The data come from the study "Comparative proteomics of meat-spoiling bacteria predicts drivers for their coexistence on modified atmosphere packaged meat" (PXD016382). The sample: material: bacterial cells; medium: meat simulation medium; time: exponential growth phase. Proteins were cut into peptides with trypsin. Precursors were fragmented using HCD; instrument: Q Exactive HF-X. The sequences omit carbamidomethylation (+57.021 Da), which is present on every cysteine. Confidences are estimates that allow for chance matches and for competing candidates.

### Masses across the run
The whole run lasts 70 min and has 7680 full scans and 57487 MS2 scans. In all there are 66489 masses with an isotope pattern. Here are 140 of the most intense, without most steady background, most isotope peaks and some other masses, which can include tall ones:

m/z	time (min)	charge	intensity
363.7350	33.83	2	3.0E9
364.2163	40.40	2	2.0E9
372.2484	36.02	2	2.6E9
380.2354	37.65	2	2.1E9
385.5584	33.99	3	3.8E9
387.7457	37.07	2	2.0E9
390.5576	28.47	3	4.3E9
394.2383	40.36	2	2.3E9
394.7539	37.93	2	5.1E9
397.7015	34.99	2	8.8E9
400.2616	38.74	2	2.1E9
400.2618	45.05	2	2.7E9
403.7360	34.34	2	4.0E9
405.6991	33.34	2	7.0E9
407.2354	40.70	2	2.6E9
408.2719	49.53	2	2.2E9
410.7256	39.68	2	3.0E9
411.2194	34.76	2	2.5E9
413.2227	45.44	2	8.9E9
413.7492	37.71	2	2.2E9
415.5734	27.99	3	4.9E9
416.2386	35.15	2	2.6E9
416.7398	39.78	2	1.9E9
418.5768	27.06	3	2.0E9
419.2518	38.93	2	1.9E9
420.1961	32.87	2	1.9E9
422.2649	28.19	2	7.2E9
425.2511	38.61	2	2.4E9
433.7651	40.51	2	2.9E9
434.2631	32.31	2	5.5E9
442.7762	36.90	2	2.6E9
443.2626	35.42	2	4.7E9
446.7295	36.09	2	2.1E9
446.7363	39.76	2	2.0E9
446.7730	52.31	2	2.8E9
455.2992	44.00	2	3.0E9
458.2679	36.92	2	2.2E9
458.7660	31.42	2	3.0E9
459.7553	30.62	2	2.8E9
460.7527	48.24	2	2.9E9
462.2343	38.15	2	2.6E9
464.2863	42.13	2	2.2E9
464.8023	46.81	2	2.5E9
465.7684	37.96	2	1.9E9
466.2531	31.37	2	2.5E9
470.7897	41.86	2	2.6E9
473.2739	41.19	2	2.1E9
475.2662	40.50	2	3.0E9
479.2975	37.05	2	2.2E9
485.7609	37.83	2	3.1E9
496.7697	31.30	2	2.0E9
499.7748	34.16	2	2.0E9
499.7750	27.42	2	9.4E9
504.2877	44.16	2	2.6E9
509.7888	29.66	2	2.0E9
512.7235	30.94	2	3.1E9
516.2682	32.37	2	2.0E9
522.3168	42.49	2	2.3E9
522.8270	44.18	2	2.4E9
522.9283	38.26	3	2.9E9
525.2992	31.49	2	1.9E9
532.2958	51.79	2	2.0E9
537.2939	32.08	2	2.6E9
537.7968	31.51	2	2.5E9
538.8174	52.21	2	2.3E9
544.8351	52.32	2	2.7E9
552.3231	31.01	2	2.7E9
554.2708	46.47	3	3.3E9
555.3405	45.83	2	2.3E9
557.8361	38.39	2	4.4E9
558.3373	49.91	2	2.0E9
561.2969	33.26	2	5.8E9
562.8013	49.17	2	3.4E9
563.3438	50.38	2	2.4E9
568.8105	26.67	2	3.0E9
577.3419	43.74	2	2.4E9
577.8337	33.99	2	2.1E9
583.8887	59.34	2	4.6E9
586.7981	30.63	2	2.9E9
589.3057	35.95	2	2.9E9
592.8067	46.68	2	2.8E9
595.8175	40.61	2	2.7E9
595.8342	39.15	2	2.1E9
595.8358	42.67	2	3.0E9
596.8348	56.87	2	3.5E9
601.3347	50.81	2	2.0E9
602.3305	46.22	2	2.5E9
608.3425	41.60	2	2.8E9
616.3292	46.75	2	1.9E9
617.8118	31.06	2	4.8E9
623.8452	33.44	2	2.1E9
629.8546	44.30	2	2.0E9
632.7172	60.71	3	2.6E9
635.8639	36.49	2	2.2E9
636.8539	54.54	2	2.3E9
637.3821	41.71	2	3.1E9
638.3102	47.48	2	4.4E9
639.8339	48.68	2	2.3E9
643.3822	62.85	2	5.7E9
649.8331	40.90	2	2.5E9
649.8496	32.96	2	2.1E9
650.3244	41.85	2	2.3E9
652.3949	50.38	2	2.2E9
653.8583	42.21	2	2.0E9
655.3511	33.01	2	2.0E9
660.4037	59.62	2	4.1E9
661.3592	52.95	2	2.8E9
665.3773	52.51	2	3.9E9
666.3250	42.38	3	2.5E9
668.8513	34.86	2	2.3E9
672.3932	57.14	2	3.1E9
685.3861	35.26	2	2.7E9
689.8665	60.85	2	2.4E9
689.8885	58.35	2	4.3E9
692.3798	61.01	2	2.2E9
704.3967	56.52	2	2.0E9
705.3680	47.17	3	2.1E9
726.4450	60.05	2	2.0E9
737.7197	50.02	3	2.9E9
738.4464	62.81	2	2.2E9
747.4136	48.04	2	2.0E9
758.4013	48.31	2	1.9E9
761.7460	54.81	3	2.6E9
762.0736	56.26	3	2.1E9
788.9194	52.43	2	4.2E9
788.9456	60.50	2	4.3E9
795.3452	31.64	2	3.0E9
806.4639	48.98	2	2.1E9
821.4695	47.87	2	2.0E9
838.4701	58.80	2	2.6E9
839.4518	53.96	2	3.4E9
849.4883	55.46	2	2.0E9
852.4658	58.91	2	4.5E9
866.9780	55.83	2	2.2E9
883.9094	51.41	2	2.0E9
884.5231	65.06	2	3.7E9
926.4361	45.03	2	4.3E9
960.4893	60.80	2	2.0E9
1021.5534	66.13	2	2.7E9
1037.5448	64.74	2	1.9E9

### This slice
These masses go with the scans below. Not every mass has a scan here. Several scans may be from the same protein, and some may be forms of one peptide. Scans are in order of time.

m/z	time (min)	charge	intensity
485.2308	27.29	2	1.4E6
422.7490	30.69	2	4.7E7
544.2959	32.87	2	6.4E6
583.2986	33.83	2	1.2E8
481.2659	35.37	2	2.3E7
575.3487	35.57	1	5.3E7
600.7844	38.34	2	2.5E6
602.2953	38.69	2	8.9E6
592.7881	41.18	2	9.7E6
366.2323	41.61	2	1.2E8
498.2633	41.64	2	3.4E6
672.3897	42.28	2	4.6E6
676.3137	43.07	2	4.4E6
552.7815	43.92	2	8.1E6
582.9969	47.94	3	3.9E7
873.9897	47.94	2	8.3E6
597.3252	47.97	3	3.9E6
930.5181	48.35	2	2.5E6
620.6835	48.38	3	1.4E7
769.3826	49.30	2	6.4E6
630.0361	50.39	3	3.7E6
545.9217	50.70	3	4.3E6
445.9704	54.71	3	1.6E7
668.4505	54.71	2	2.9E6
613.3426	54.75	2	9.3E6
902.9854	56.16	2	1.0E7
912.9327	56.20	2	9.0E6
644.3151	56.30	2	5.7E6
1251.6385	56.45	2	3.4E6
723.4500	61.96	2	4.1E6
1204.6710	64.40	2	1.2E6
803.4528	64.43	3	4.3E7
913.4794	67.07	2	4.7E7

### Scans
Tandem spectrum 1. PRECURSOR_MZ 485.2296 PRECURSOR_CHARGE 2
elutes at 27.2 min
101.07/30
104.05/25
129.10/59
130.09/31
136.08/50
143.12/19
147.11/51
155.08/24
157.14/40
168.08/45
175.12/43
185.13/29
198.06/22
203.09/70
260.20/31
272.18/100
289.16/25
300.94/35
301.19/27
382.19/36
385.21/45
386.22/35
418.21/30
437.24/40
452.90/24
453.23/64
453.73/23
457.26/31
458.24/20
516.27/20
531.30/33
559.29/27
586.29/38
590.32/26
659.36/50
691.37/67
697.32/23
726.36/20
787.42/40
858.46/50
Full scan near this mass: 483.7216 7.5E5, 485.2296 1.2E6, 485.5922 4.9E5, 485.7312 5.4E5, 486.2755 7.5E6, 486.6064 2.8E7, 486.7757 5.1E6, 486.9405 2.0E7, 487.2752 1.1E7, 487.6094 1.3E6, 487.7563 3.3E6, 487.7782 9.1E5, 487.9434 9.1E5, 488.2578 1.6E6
Best candidate: M[Oxidation]MTSNEIK (confidence 65%); or MM[Oxidation]TSNEIK (confidence 30%)
Too few site-determining ions to place the modification firmly.
Fragment ions under the best match: 104.05 -> imm(M); 130.09 -> y1-NH3+; 147.11 -> y1+; 260.20 -> y2+; 590.32 -> y5+; 691.37 -> y6+

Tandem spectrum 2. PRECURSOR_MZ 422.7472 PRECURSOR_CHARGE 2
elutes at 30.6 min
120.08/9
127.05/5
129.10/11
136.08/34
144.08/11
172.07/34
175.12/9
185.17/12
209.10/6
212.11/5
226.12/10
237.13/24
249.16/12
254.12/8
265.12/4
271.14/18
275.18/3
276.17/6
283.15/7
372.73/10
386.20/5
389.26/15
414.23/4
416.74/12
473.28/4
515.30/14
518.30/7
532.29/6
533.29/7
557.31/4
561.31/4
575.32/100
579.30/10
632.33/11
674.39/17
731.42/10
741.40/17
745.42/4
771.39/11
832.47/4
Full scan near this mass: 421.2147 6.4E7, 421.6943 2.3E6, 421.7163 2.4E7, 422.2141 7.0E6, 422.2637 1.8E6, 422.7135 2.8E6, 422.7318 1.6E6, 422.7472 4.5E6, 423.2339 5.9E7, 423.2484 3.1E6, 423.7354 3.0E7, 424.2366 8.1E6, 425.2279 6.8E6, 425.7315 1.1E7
Best candidate: VIEVEAGK (confidence 90%)
Fragment ions: 185.17 -> a2+; 275.18 -> y3+; 386.20 -> y4-H2O+; 414.23 -> precursor-NH3++; 632.33 -> y6+; 745.42 -> y7+

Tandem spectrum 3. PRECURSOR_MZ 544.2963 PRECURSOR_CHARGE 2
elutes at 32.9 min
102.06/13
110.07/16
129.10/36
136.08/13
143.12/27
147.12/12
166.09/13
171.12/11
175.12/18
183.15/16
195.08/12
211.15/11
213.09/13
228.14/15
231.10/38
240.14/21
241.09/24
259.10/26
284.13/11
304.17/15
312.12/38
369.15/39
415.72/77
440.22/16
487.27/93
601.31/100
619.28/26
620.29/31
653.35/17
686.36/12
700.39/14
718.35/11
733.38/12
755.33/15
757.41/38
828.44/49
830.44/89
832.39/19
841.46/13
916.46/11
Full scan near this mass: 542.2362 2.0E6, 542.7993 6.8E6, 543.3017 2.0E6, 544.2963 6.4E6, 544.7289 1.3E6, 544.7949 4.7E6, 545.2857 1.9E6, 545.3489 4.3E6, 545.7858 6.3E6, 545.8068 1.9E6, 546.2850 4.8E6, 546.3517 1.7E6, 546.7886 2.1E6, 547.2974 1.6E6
Best candidate: GSIPLSQEEK (confidence 90%)
Fragment ions: 102.06 -> imm(E); 129.10 -> y1-H2O+; 147.12 -> y1+; 240.14 -> b3-H2O+; 415.72 -> y7++; 620.29 -> y5+; 733.38 -> y6+; 830.44 -> y7+

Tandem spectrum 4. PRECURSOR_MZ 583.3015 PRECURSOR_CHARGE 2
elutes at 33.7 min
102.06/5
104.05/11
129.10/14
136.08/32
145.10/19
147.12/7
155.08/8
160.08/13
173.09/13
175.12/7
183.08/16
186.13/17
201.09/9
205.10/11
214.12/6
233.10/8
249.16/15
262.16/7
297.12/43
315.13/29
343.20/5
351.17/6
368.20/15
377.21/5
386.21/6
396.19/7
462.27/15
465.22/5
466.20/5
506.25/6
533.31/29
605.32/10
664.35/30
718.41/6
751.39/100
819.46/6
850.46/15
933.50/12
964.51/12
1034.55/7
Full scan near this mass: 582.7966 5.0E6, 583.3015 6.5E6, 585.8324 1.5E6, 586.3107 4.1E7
Best candidate: MTNTLVETEK (confidence 90%)
Fragment ions: 102.06 -> imm(E); 104.05 -> imm(M); 129.10 -> y1-H2O+; 147.12 -> y1+; 205.10 -> a2+; 233.10 -> b2+; 377.21 -> y3+; 506.25 -> y4+; 605.32 -> y5+; 718.41 -> y6+; 819.46 -> y7+; 933.50 -> y8+; 1034.55 -> y9+

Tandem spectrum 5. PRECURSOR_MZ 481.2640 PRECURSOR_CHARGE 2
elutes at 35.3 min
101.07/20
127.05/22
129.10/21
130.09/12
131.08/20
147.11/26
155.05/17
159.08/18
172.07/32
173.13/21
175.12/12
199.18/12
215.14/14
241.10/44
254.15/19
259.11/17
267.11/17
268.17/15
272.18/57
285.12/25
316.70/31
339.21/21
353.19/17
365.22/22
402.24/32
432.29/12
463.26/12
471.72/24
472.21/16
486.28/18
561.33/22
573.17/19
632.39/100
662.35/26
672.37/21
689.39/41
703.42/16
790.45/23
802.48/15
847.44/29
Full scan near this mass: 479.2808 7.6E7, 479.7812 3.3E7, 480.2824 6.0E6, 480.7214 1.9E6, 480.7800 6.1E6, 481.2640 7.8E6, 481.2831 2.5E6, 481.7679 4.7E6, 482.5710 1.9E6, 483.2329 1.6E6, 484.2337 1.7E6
Best candidate: GNSAPAVAFK (confidence 99%)
Fragment ions: 129.10 -> y1-H2O+; 130.09 -> y1-NH3+; 147.11 -> y1+; 155.05 -> b2-NH3+; 172.07 -> b2+; 241.10 -> b3-H2O+; 259.11 -> b3+; 268.17 -> y5++; 316.70 -> y6++; 339.21 -> int. APAV; 365.22 -> y3+; 486.28 -> int. PAVAF; 632.39 -> y6+; 703.42 -> y7+; 790.45 -> y8+

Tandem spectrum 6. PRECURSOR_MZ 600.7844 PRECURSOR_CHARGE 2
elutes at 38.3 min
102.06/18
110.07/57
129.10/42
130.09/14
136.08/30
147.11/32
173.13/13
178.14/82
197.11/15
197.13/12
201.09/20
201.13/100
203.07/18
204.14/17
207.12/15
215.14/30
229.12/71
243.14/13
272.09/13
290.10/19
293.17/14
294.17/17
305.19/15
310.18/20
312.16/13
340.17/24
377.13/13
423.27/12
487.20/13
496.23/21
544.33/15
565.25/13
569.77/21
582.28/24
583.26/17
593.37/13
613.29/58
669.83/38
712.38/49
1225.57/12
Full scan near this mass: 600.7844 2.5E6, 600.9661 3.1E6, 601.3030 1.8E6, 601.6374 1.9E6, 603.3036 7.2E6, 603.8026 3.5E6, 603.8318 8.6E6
Best candidate: M[Oxidation]SDEEGILYK (confidence 90%)
Fragment ions: 130.09 -> y1-NH3+; 136.08 -> imm(Y); 147.11 -> y1+; 310.18 -> y2+; 423.27 -> y3+; 593.37 -> y5+

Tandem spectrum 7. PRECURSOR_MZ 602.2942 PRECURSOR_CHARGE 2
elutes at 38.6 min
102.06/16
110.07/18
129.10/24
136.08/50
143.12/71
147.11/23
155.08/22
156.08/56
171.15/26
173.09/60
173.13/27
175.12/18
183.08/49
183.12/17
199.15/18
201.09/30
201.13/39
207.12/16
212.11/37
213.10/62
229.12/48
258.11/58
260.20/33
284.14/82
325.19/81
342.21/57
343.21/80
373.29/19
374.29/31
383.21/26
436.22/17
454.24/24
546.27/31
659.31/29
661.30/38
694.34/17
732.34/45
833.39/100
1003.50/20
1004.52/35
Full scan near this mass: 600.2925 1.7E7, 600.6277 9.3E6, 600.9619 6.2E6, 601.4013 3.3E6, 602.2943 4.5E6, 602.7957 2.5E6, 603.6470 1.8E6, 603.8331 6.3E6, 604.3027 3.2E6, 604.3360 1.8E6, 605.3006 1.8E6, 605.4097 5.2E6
Best candidate: EAGITADYVAGH (confidence 99%)
Fragment ions: 102.06 -> a1+; 110.07 -> imm(H); 136.08 -> imm(Y); 156.08 -> y1+; 173.09 -> a2+; 183.08 -> b2-H2O+; 201.09 -> b2+; 213.10 -> y2+; 258.11 -> b3+; 284.14 -> y3+; 383.21 -> y4+; 454.24 -> b5-H2O+; 546.27 -> y5+; 661.30 -> y6+; 732.34 -> y7+; 833.39 -> y8+; 1003.50 -> y10+

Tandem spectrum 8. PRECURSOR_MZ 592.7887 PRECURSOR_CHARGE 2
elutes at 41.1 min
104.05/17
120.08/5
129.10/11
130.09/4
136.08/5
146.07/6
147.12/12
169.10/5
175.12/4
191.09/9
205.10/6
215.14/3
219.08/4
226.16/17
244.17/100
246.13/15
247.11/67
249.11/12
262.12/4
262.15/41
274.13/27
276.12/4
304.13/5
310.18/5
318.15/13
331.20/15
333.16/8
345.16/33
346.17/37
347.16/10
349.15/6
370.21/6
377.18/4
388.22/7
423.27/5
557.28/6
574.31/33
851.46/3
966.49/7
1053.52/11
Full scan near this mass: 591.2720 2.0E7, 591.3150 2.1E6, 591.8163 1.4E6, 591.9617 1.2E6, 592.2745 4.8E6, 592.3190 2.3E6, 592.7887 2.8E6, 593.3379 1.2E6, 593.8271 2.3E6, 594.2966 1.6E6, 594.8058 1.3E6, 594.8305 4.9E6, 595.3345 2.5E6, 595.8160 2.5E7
Against scan 6, this peptide measures about 15.99 Da lighter. The peaks in common include that scan's y1+, y2+ and y3+.
Best candidate: MSDEEGILYK (confidence 90%)
Fragment ions: 104.05 -> imm(M); 129.10 -> y1-H2O+; 130.09 -> y1-NH3+; 136.08 -> imm(Y); 147.12 -> y1+; 191.09 -> a2+; 219.08 -> b2+; 310.18 -> y2+; 423.27 -> y3+; 851.46 -> y7+; 966.49 -> y8+; 1053.52 -> y9+

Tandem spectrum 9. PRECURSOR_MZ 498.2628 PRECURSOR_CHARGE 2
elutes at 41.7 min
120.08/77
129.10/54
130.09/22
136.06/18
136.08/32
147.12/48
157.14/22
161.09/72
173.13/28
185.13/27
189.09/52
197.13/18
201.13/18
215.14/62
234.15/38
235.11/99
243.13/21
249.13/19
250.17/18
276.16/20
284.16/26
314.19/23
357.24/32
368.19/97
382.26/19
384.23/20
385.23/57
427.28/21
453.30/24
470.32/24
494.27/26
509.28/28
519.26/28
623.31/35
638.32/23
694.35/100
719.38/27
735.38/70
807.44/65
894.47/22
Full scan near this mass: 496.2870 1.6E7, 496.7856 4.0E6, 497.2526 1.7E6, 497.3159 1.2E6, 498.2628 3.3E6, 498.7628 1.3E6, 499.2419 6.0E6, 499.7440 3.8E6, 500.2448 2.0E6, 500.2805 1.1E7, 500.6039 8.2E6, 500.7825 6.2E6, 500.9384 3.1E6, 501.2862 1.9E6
Best candidate: TSLAEFAEK (confidence 99%)
Fragment ions: 120.08 -> imm(F); 129.10 -> y1-H2O+; 130.09 -> y1-NH3+; 147.12 -> y1+; 161.09 -> a2+; 189.09 -> b2+; 276.16 -> y2+; 284.16 -> b3-H2O+; 494.27 -> y4+; 623.31 -> y5+; 694.35 -> y6+; 807.44 -> y7+; 894.47 -> y8+

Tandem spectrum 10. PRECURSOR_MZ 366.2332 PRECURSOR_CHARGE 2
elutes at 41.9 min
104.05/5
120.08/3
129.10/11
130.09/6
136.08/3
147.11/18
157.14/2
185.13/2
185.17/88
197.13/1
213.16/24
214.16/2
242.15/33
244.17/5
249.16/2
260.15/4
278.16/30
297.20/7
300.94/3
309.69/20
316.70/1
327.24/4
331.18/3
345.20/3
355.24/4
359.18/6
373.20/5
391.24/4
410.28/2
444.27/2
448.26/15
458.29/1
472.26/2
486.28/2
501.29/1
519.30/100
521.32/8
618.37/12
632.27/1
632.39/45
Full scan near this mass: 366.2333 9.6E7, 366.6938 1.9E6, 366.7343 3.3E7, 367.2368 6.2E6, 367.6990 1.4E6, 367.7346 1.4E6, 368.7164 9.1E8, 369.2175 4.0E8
Best candidate: VLAGLMK (confidence 99%)
Fragment ions: 104.05 -> imm(M); 129.10 -> y1-H2O+; 130.09 -> y1-NH3+; 147.11 -> y1+; 157.14 -> int. LA-CO; 185.13 -> int. LA; 185.17 -> a2+; 213.16 -> b2+; 242.15 -> int. LAG; 260.15 -> y2-H2O+; 278.16 -> y2+; 316.70 -> y6++; 355.24 -> int. LAGL; 373.20 -> int. AGLM; 391.24 -> y3+; 448.26 -> y4+; 519.30 -> y5+; 632.39 -> y6+

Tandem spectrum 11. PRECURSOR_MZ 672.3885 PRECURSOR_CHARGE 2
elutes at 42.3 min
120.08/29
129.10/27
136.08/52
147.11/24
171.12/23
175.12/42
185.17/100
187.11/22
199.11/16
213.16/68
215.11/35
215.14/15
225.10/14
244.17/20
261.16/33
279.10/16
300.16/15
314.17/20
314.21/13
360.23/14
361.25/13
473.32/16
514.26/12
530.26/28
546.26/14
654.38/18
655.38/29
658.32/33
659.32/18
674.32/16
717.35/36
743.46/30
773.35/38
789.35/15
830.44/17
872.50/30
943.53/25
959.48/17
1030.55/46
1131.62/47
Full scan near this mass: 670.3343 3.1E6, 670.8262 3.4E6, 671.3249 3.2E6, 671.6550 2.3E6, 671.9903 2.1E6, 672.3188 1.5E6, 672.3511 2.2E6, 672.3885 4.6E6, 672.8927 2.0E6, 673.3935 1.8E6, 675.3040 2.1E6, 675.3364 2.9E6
Best candidate: VLTSAEAAQLVNK (confidence 99%)
Fragment ions: 129.10 -> y1-H2O+; 147.11 -> y1+; 185.17 -> a2+; 213.16 -> b2+; 215.14 -> int. LT; 261.16 -> y2+; 314.21 -> b3+; 360.23 -> y3+; 473.32 -> y4+; 743.46 -> y7+; 872.50 -> y8+; 943.53 -> y9+; 1131.62 -> y11+

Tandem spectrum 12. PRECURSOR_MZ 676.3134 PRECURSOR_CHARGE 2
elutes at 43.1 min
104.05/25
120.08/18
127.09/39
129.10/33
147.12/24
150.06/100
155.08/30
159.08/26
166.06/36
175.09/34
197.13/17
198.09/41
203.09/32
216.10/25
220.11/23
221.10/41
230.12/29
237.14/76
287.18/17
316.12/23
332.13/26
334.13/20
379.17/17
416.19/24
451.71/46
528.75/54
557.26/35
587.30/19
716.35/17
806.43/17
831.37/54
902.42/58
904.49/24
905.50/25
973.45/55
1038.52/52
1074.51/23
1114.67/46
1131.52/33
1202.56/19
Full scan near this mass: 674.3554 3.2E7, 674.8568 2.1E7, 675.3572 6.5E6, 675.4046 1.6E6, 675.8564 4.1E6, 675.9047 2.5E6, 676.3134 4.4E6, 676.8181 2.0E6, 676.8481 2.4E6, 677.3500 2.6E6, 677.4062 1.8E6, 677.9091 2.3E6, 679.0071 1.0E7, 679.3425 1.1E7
Best candidate: RGELMEDAATGAM (confidence 99%)
Fragment ions: 104.05 -> imm(M); 150.06 -> y1+; 159.08 -> int. TG; 203.09 -> y2-H2O+; 221.10 -> y2+; 230.12 -> int. ATG; 316.12 -> int. EDA; 379.17 -> y4+; 416.19 -> b7++; 451.71 -> b8++; 528.75 -> b10-H2O++; 557.26 -> b11-H2O++; 587.30 -> b5+; 716.35 -> b6+; 831.37 -> b7+; 902.42 -> b8+; 973.45 -> b9+; 1074.51 -> b10+; 1131.52 -> b11+; 1202.56 -> b12+

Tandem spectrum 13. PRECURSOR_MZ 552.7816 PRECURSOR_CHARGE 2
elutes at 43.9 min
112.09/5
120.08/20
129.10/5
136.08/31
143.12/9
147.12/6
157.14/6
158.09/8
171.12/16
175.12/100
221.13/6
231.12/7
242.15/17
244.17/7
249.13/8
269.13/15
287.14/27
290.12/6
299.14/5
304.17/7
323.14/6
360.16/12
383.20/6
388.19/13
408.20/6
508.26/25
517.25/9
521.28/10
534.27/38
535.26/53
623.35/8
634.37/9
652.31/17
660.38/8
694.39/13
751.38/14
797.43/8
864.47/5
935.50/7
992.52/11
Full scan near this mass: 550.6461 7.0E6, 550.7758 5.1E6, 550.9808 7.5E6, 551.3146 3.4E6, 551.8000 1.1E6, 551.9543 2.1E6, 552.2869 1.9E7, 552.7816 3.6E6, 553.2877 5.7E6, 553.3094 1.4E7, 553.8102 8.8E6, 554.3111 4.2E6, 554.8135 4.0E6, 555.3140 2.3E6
Best candidate: GSYYILCTK (confidence 90%)
Fragment ions: 129.10 -> y1-H2O+; 136.08 -> imm(Y); 147.12 -> y1+; 290.12 -> b3-H2O+; 408.20 -> y3+; 521.28 -> y4+; 634.37 -> y5+; 797.43 -> y6+
Probable co-eluting peptide: IGALVSMETGK [z=2] - 171.12 -> b2+; 242.15 -> b3+; 652.31 -> y6+; 751.38 -> y7+; 935.50 -> y9+; 992.52 -> y10+

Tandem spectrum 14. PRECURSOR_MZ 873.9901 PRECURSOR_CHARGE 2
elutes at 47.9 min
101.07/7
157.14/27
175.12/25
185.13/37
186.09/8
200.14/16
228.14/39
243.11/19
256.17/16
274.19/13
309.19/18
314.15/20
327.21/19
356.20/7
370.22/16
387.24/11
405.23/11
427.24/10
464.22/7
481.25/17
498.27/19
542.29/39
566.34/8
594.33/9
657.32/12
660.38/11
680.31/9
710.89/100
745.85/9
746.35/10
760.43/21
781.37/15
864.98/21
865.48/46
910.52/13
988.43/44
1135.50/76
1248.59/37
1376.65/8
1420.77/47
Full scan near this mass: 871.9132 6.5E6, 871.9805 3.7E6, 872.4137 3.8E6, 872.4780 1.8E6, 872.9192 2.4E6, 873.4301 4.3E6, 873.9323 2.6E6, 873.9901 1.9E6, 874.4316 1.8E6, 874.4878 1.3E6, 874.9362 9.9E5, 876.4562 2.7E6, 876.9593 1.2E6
Best candidate: QVVPGDQLHLAAEITR (confidence 90%)
Fragment ions: 101.07 -> a1+; 175.12 -> y1+; 200.14 -> a2+; 228.14 -> b2+; 327.21 -> b3+; 660.38 -> y6+; 710.89 -> y13++; 760.43 -> y14++; 864.98 -> precursor-H2O++; 865.48 -> precursor-NH3++; 910.52 -> y8+; 1420.77 -> y13+
Probable co-eluting peptide: ALANQLFDSEDHMVR [z=2] - 185.13 -> b2+; 256.17 -> b3+; 274.19 -> y2+; 370.22 -> b4+; 405.23 -> y3+; 498.27 -> b5+; 542.29 -> y4+; 657.32 -> y5+; 988.43 -> y8+; 1135.50 -> y9+; 1248.59 -> y10+; 1376.65 -> y11+

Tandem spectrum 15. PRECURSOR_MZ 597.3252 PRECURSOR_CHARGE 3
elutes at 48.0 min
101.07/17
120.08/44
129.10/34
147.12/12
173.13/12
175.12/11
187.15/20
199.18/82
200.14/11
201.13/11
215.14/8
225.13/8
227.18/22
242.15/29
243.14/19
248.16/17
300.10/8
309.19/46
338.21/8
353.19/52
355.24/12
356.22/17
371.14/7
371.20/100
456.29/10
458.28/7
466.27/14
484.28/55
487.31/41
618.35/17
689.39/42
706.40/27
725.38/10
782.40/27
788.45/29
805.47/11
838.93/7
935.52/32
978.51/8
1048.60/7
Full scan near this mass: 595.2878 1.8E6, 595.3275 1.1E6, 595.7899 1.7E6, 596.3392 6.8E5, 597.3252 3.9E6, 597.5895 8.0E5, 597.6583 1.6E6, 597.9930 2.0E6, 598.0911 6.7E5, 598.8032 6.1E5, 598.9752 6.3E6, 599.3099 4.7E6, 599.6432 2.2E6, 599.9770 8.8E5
Best candidate: IIDGNNDLFVAMPSKR (confidence 99%)
Fragment ions: 120.08 -> imm(F); 175.12 -> y1+; 199.18 -> a2+; 227.18 -> b2+; 487.31 -> y4+; 618.35 -> y5+; 689.39 -> y6+; 782.40 -> y14++; 788.45 -> y7+; 838.93 -> y15++; 935.52 -> y8+; 1048.60 -> y9+

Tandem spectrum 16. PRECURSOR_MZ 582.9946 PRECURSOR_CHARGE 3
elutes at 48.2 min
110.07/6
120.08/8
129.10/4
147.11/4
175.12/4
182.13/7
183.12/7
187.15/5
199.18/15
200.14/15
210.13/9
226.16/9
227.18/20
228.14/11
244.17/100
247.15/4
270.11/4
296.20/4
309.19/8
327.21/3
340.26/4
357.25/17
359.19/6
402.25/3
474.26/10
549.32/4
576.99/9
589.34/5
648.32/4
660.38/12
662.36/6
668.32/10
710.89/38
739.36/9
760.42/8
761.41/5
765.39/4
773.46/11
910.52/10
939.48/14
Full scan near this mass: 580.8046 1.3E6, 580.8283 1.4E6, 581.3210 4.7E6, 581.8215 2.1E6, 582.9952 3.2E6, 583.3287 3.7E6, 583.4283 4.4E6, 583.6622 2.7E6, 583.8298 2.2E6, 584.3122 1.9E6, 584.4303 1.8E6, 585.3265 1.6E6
Same neutral mass as scan 14, in a different charge state and at about the same time. Recurring here: that scan's b2+, b3+, y1+, y6+, y8+, y13++ and y14++.
Best candidate: QVVPGDQLHLAAEITR (confidence 99%)
Fragment ions: 110.07 -> imm(H); 175.12 -> y1+; 200.14 -> a2+; 210.13 -> b2-H2O+; 228.14 -> b2+; 270.11 -> int. PGD; 296.20 -> int. VVP; 327.21 -> b3+; 474.26 -> y13+++; 576.99 -> precursor-H2O+++; 589.34 -> y5+; 648.32 -> int. PGDQLH; 660.38 -> y6+; 662.36 -> y12++; 710.89 -> y13++; 760.42 -> y14++; 773.46 -> y7+; 910.52 -> y8+

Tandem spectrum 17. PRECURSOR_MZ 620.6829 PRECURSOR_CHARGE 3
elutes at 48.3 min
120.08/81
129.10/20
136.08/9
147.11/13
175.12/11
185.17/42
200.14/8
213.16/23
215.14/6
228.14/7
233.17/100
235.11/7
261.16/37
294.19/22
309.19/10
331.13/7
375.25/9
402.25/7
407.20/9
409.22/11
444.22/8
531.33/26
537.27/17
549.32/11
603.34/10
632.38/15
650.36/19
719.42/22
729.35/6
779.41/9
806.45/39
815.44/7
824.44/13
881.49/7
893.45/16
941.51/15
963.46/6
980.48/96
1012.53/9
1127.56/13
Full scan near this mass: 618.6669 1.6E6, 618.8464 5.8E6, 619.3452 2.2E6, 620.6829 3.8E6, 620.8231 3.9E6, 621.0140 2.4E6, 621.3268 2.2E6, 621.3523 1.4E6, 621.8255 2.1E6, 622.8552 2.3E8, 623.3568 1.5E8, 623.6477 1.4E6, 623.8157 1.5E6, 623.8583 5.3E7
Best candidate: VLEDKLNELSSTGVLSR (confidence 90%)
Fragment ions: 175.12 -> y1+; 185.17 -> a2+; 213.16 -> b2+; 444.22 -> int. NELS; 531.33 -> y5+; 632.38 -> y6+; 719.42 -> y7+; 806.45 -> y8+; 815.44 -> y15-H2O++; 824.44 -> y15++; 941.51 -> b8+

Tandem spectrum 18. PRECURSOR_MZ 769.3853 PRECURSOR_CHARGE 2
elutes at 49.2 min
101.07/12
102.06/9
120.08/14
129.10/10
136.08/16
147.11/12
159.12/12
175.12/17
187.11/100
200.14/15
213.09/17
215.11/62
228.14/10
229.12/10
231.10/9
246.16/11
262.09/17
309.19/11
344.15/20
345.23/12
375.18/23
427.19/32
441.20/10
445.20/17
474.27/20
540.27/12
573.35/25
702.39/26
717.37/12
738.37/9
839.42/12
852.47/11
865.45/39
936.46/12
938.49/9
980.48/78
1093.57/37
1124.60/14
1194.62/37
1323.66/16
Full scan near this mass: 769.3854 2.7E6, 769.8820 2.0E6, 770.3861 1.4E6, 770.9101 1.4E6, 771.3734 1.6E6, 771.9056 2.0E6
Best candidate: DVETLDYEVEVAR (confidence 99%)
Fragment ions: 102.06 -> imm(E); 136.08 -> imm(Y); 175.12 -> y1+; 187.11 -> a2+; 213.09 -> int. ET-H2O; 215.11 -> b2+; 229.12 -> int. VE; 231.10 -> int. ET; 246.16 -> y2+; 344.15 -> b3+; 345.23 -> y3+; 427.19 -> b4-H2O+; 445.20 -> b4+; 474.27 -> y4+; 540.27 -> b5-H2O+; 573.35 -> y5+; 702.39 -> y6+; 865.45 -> y7+; 980.48 -> y8+; 1093.57 -> y9+; 1194.62 -> y10+; 1323.66 -> y11+

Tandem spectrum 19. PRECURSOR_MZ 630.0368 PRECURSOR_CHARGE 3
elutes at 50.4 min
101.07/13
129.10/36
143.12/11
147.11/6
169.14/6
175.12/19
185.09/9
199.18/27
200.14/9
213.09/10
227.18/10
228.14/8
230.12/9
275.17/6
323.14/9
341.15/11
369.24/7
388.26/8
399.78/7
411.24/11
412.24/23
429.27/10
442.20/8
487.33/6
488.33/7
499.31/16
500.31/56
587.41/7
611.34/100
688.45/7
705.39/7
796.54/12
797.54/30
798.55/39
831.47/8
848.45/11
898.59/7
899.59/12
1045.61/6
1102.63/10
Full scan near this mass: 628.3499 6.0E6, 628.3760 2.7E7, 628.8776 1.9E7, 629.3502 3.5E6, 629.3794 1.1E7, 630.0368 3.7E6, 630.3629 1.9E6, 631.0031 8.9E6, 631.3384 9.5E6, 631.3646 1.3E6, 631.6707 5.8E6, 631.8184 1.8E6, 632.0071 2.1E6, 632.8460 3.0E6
Best candidate: LIINKPTM[Oxidation]PIEFTLNK (confidence 45%); or anything else (confidence 55%)
Fragment ions: 147.11 -> y1+; 199.18 -> a2+; 227.18 -> b2+

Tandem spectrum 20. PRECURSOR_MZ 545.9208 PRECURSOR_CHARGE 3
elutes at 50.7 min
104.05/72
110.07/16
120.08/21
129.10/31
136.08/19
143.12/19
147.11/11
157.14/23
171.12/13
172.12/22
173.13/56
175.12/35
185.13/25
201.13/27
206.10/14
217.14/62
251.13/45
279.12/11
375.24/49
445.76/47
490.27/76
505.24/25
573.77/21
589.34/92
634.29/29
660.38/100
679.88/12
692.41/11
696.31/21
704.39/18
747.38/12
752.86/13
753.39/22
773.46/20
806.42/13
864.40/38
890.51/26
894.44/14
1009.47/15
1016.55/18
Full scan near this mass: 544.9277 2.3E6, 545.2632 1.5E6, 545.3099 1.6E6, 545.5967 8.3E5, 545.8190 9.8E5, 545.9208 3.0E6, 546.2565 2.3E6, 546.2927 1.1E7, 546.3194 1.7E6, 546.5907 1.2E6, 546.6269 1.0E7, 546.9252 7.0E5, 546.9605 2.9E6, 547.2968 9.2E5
Best candidate: MINMHDFLETNDR (confidence 99%)
Fragment ions: 104.05 -> imm(M); 110.07 -> imm(H); 120.08 -> imm(F); 175.12 -> y1+; 217.14 -> a2+; 505.24 -> y4+; 573.77 -> y9++; 634.29 -> y5+; 696.31 -> y11++; 747.38 -> y6+; 752.86 -> y12++; 894.44 -> y7+; 1009.47 -> y8+

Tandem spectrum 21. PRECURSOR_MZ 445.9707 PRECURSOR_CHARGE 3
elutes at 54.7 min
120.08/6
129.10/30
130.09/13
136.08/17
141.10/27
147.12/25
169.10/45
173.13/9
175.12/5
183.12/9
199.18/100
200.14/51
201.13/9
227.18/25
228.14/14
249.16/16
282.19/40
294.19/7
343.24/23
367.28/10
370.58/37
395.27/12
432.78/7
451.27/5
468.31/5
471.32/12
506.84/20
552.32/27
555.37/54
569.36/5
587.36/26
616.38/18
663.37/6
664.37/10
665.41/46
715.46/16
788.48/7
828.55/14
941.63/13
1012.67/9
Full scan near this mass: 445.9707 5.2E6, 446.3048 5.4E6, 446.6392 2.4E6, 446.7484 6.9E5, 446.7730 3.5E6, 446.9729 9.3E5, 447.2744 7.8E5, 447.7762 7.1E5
Best candidate: LLPALIKPFPVK (confidence 99%)
Fragment ions: 120.08 -> imm(F); 129.10 -> y1-H2O+; 130.09 -> y1-NH3+; 141.10 -> int. PA-CO; 147.12 -> y1+; 169.10 -> int. PA; 199.18 -> a2+; 227.18 -> b2+; 282.19 -> int. LPA; 294.19 -> y5++; 343.24 -> y3+; 367.28 -> a4+; 370.58 -> y10+++; 395.27 -> b4+; 471.32 -> y8++; 506.84 -> y9++; 555.37 -> y10++; 587.36 -> y5+; 715.46 -> y6+; 828.55 -> y7+; 941.63 -> y8+; 1012.67 -> y9+

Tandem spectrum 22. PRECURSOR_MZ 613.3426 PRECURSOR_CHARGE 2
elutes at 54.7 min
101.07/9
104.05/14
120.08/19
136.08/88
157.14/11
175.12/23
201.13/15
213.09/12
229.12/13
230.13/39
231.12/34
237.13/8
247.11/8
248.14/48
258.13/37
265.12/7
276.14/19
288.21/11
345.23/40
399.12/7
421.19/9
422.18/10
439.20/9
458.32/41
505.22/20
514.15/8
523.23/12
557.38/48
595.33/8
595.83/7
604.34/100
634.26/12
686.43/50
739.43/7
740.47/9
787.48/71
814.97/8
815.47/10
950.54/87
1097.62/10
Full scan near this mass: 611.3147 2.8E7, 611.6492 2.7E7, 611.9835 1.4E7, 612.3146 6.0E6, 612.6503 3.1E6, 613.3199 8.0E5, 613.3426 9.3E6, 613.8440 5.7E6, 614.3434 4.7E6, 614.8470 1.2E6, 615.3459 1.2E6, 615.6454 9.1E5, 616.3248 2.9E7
Best candidate: QFYTEVLGLR (confidence 99%)
Fragment ions: 101.07 -> a1+; 120.08 -> imm(F); 136.08 -> imm(Y); 175.12 -> y1+; 201.13 -> int. EV-CO; 229.12 -> int. EV; 237.13 -> int. YT-CO; 247.11 -> int. YT-H2O; 248.14 -> a2+; 258.13 -> b2-H2O+; 265.12 -> int. YT; 276.14 -> b2+; 288.21 -> y2+; 345.23 -> y3+; 421.19 -> b3-H2O+; 422.18 -> b3-NH3+; 439.20 -> b3+; 458.32 -> y4+; 523.23 -> b4-NH3+; 557.38 -> y5+; 604.34 -> precursor-H2O++; 686.43 -> y6+; 787.48 -> y7+; 950.54 -> y8+; 1097.62 -> y9+

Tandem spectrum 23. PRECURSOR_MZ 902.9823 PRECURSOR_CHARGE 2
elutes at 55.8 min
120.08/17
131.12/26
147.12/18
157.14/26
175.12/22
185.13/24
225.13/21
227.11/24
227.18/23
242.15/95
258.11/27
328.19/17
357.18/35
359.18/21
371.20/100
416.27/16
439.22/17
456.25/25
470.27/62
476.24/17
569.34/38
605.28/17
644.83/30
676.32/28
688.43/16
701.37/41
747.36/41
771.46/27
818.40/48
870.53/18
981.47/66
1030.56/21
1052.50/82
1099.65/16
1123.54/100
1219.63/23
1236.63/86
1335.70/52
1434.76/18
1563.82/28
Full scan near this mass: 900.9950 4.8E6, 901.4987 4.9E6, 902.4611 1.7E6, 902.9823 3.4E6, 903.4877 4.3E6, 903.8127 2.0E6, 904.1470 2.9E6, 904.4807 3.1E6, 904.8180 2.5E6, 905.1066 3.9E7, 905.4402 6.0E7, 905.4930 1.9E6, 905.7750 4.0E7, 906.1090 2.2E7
Best candidate: IQEVVLAAYAAAEEEAK (confidence 99%)
Fragment ions: 147.12 -> y1+; 157.14 -> int. LA-CO; 185.13 -> int. LA; 225.13 -> b2-NH3+; 242.15 -> b2+; 258.11 -> int. QE; 328.19 -> int. EVV; 357.18 -> int. QEV; 371.20 -> b3+; 456.25 -> int. QEVV; 470.27 -> b4+; 476.24 -> y4+; 569.34 -> b5+; 605.28 -> y5+; 676.32 -> y6+; 747.36 -> y7+; 818.40 -> y8+; 981.47 -> y9+; 1052.50 -> y10+; 1123.54 -> y11+; 1236.63 -> y12+; 1335.70 -> y13+; 1434.76 -> y14+; 1563.82 -> y15+

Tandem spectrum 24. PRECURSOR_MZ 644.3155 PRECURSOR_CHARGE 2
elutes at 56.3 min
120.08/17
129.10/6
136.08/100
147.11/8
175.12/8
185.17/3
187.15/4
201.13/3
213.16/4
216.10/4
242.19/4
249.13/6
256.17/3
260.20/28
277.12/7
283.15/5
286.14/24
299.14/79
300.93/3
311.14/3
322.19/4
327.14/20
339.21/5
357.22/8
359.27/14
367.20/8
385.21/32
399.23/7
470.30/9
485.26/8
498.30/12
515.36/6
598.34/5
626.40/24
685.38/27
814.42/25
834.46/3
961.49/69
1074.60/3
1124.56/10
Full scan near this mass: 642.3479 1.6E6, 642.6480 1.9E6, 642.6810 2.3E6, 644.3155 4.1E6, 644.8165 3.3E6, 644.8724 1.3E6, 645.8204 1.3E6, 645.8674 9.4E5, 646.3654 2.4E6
Best candidate: YYFESLYFR (confidence 99%)
Fragment ions: 120.08 -> imm(F); 136.08 -> imm(Y); 175.12 -> y1+; 201.13 -> int. SL; 249.13 -> int. FE-CO; 277.12 -> int. FE; 283.15 -> int. YF-CO; 299.14 -> a2+; 311.14 -> int. YF; 322.19 -> y2+; 327.14 -> b2+; 485.26 -> y3+; 598.34 -> y4+; 685.38 -> y5+; 814.42 -> y6+; 961.49 -> y7+; 1124.56 -> y8+

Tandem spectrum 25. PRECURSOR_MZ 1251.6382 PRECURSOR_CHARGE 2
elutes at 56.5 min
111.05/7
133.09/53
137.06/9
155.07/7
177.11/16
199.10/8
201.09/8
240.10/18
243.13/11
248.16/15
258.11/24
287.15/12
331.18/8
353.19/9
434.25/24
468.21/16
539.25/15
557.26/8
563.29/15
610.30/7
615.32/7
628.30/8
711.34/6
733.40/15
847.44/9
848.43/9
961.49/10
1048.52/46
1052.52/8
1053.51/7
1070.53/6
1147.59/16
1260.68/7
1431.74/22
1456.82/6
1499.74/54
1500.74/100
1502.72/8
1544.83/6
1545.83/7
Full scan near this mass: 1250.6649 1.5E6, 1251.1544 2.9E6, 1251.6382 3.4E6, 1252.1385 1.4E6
Best candidate: EQIDAATNNLGNLVSNNGLEWTK with an M+1 precursor (confidence 99%)
Fragment ions: 240.10 -> b2-H2O+; 248.16 -> y2+; 258.11 -> b2+; 353.19 -> b3-H2O+; 434.25 -> y3+; 468.21 -> b4-H2O+; 539.25 -> b5-H2O+; 557.26 -> b5+; 563.29 -> y4+; 610.30 -> b6-H2O+; 628.30 -> b6+; 711.34 -> b7-H2O+; 733.40 -> y6+; 847.44 -> y7+; 961.49 -> y8+; 1048.52 -> y9+; 1052.52 -> b10-H2O+; 1053.51 -> b10-NH3+; 1070.53 -> b10+; 1147.59 -> y10+; 1260.68 -> y11+; 1431.74 -> y13+; 1544.83 -> y14+; 1545.83 -> y14+ 13C

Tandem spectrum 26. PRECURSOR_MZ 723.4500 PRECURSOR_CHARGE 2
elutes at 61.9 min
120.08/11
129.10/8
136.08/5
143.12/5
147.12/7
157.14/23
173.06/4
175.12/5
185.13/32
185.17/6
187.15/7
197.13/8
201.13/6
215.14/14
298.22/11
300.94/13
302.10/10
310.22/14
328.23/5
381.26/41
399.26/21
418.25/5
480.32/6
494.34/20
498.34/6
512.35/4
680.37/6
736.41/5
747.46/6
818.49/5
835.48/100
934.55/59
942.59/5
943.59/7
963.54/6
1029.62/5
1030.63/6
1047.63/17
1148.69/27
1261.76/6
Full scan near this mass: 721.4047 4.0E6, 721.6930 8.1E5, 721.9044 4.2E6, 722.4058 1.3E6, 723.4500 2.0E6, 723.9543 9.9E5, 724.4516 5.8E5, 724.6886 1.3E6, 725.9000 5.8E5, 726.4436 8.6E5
Best candidate: AIITIVPISYLSR (confidence 99%)
Fragment ions: 136.08 -> imm(Y); 157.14 -> a2+; 175.12 -> y1+; 185.13 -> b2+; 187.15 -> int. IT-CO; 197.13 -> int. VP; 201.13 -> int. IS; 215.14 -> int. IT; 298.22 -> b3+; 310.22 -> int. IVP; 328.23 -> int. IIT; 381.26 -> b4-H2O+; 399.26 -> b4+; 418.25 -> y7++; 494.34 -> b5-H2O+; 512.35 -> b5+; 835.48 -> y7+; 934.55 -> y8+; 1029.62 -> y9-H2O+; 1030.63 -> y9-H2O+ 13C; 1047.63 -> y9+; 1148.69 -> y10+; 1261.76 -> y11+

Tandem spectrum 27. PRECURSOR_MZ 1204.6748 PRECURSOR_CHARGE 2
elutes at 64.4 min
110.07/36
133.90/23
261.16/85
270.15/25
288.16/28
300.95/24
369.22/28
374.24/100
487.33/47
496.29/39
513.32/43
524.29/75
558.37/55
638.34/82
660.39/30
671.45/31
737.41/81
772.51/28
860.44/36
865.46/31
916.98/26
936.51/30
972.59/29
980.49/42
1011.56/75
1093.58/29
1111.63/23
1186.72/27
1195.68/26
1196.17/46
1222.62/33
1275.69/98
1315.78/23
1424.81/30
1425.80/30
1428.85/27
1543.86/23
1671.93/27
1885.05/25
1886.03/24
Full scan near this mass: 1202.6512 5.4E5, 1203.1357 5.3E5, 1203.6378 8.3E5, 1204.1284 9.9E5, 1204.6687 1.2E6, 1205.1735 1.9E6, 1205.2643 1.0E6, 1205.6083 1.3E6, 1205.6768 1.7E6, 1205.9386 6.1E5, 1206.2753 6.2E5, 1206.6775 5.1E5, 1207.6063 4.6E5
Best candidate: SVTVHNVQDLETLEATLAILGGK (confidence 99%)
Fragment ions: 110.07 -> imm(H); 261.16 -> y3+; 270.15 -> b3-H2O+; 288.16 -> b3+; 369.22 -> b4-H2O+; 374.24 -> y4+; 487.33 -> y5+; 496.29 -> a5+; 524.29 -> b5+; 558.37 -> y6+; 638.34 -> b6+; 671.45 -> y7+; 737.41 -> b7+; 772.51 -> y8+; 860.44 -> b16-H2O++; 865.46 -> b8+; 916.98 -> b17-H2O++; 972.59 -> y10+; 980.49 -> b9+; 1011.56 -> y19++; 1093.58 -> b10+; 1111.63 -> y21++; 1186.72 -> y12+; 1196.17 -> precursor-NH3++; 1222.62 -> b11+; 1315.78 -> y13+; 1428.85 -> y14+; 1671.93 -> y16+; 1885.05 -> y18+

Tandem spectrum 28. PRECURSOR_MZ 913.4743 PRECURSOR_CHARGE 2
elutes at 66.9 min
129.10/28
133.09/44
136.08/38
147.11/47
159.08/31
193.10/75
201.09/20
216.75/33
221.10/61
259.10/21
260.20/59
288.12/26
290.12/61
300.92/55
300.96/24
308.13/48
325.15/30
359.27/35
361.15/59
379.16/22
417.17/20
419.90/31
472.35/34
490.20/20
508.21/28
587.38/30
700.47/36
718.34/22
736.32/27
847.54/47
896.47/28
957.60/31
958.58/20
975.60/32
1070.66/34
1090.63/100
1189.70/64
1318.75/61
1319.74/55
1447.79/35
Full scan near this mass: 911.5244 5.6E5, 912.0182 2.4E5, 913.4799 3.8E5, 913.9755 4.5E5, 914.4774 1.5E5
Best candidate: GYSAEEVDQFLDLVIK (confidence 99%)
Fragment ions: 129.10 -> y1-H2O+; 136.08 -> imm(Y); 147.11 -> y1+; 159.08 -> int. SA; 193.10 -> a2+; 201.09 -> int. AE; 221.10 -> b2+; 259.10 -> int. EE; 260.20 -> y2+; 288.12 -> int. SAE; 290.12 -> b3-H2O+; 308.13 -> b3+; 359.27 -> y3+; 361.15 -> b4-H2O+; 379.16 -> b4+; 417.17 -> int. SAEE; 472.35 -> y4+; 490.20 -> b5-H2O+; 508.21 -> b5+; 587.38 -> y5+; 700.47 -> y6+; 736.32 -> b7+; 847.54 -> y7+; 957.60 -> y8-H2O+; 958.58 -> y8-NH3+; 975.60 -> y8+; 1090.63 -> y9+; 1189.70 -> y10+; 1318.75 -> y11+; 1447.79 -> y12+

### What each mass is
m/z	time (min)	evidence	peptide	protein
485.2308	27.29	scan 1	M[Oxidation]MTSNEIK (site uncertain)	fabZ
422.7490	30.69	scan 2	VIEVEAGK	fabZ
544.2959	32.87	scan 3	GSIPLSQEEK	Mga helix-turn-helix domain-containing protein (A0A1D2LGC1)
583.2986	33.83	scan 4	MTNTLVETEK	5-bromo-4-chloroindolyl phosphate hydrolysis protein (A0A291BZH7)
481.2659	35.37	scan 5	GNSAPAVAFK	oppB
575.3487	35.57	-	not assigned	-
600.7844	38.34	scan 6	M[Oxidation]SDEEGILYK	Ring-cleaving dioxygenase (A0A1D2LPZ3)
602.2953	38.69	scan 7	EAGITADYVAGH	fabD
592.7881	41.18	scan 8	MSDEEGILYK	Ring-cleaving dioxygenase (A0A1D2LPZ3)
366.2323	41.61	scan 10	VLAGLMK	fabD
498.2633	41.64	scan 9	TSLAEFAEK	Mga helix-turn-helix domain-containing protein (A0A1D2LGC1)
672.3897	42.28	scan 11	VLTSAEAAQLVNK	fabD
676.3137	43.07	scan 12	RGELMEDAATGAM	fabD
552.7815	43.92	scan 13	GSYYILCTK	DUF4318 domain-containing protein (A0A1D2LP85)
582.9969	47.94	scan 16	QVVPGDQLHLAAEITR	fabZ
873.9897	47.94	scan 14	QVVPGDQLHLAAEITR	fabZ
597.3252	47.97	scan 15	IIDGNNDLFVAMPSKR	spoVG
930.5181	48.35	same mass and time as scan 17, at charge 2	VLEDKLNELSSTGVLSR	yubA
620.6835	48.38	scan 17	VLEDKLNELSSTGVLSR	yubA
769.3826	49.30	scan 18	DVETLDYEVEVAR	5-bromo-4-chloroindolyl phosphate hydrolysis protein (A0A291BZH7)
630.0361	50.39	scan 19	LIINKPTM[Oxidation]PIEFTLNK (only a guess)	DUF4318 domain-containing protein (A0A1D2LP85), if the peptide is right
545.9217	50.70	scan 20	MINMHDFLETNDR	Mga helix-turn-helix domain-containing protein (A0A1D2LGC1)
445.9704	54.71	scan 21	LLPALIKPFPVK	yubA
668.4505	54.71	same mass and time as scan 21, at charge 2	LLPALIKPFPVK	yubA
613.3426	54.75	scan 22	QFYTEVLGLR	Ring-cleaving dioxygenase (A0A1D2LPZ3)
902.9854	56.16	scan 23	IQEVVLAAYAAAEEEAK	spoVG
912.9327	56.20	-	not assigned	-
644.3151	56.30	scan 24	YYFESLYFR	Ring-cleaving dioxygenase (A0A1D2LPZ3)
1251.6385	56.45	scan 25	EQIDAATNNLGNLVSNNGLEWTK with an M+1 precursor	yubA
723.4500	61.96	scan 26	AIITIVPISYLSR	Mga helix-turn-helix domain-containing protein (A0A1D2LGC1)
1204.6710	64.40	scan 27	SVTVHNVQDLETLEATLAILGGK	fabD
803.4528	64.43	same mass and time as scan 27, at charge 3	SVTVHNVQDLETLEATLAILGGK	fabD
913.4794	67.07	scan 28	GYSAEEVDQFLDLVIK	gpsB

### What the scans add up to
- Scans 1, 2, 14 and 16: 3 peptides of 3-hydroxyacyl-[acyl-carrier-protein] dehydratase FabZ (fabZ, A0A1D2K5T4). These scans cover residues 1-8, 23-30 and 95-110 of its 141 residues.
- Scans 3, 9, 20 and 26: 4 peptides of Mga helix-turn-helix domain-containing protein (CNY62_07355, A0A1D2LGC1). These scans cover residues 1-13, 108-116, 192-201 and 378-390 of its 478 residues.
- Scans 4 and 18: 2 peptides of 5-bromo-4-chloroindolyl phosphate hydrolysis protein (BTBSAS_110110, A0A291BZH7). These scans cover residues 158-167 and 187-199 of its 209 residues.
- Scans 6, 8, 22 and 24: 3 peptides of Ring-cleaving dioxygenase (CNY62_03530, A0A1D2LPZ3). These scans cover residues 22-31, 185-194 and 254-262 of its 312 residues.
- Scans 7, 10, 11, 12 and 27: 5 peptides of Malonyl CoA-acyl carrier protein transacylase (fabD, A0A1D2KXC7). These scans cover residues 79-90, 103-128, 278-284 and 289-311 of its 311 residues.
- Scans 15 and 23: 2 peptides of Putative septation protein SpoVG (spoVG, A0A2X0PUR9). These scans cover residues 36-51 and 72-88 of its 104 residues.
- Scans 17, 21 and 25: 3 peptides of AI-2E family transporter (yubA, A0A1D2L8B7). These scans cover residues 123-139, 142-164 and 202-213 of its 380 residues.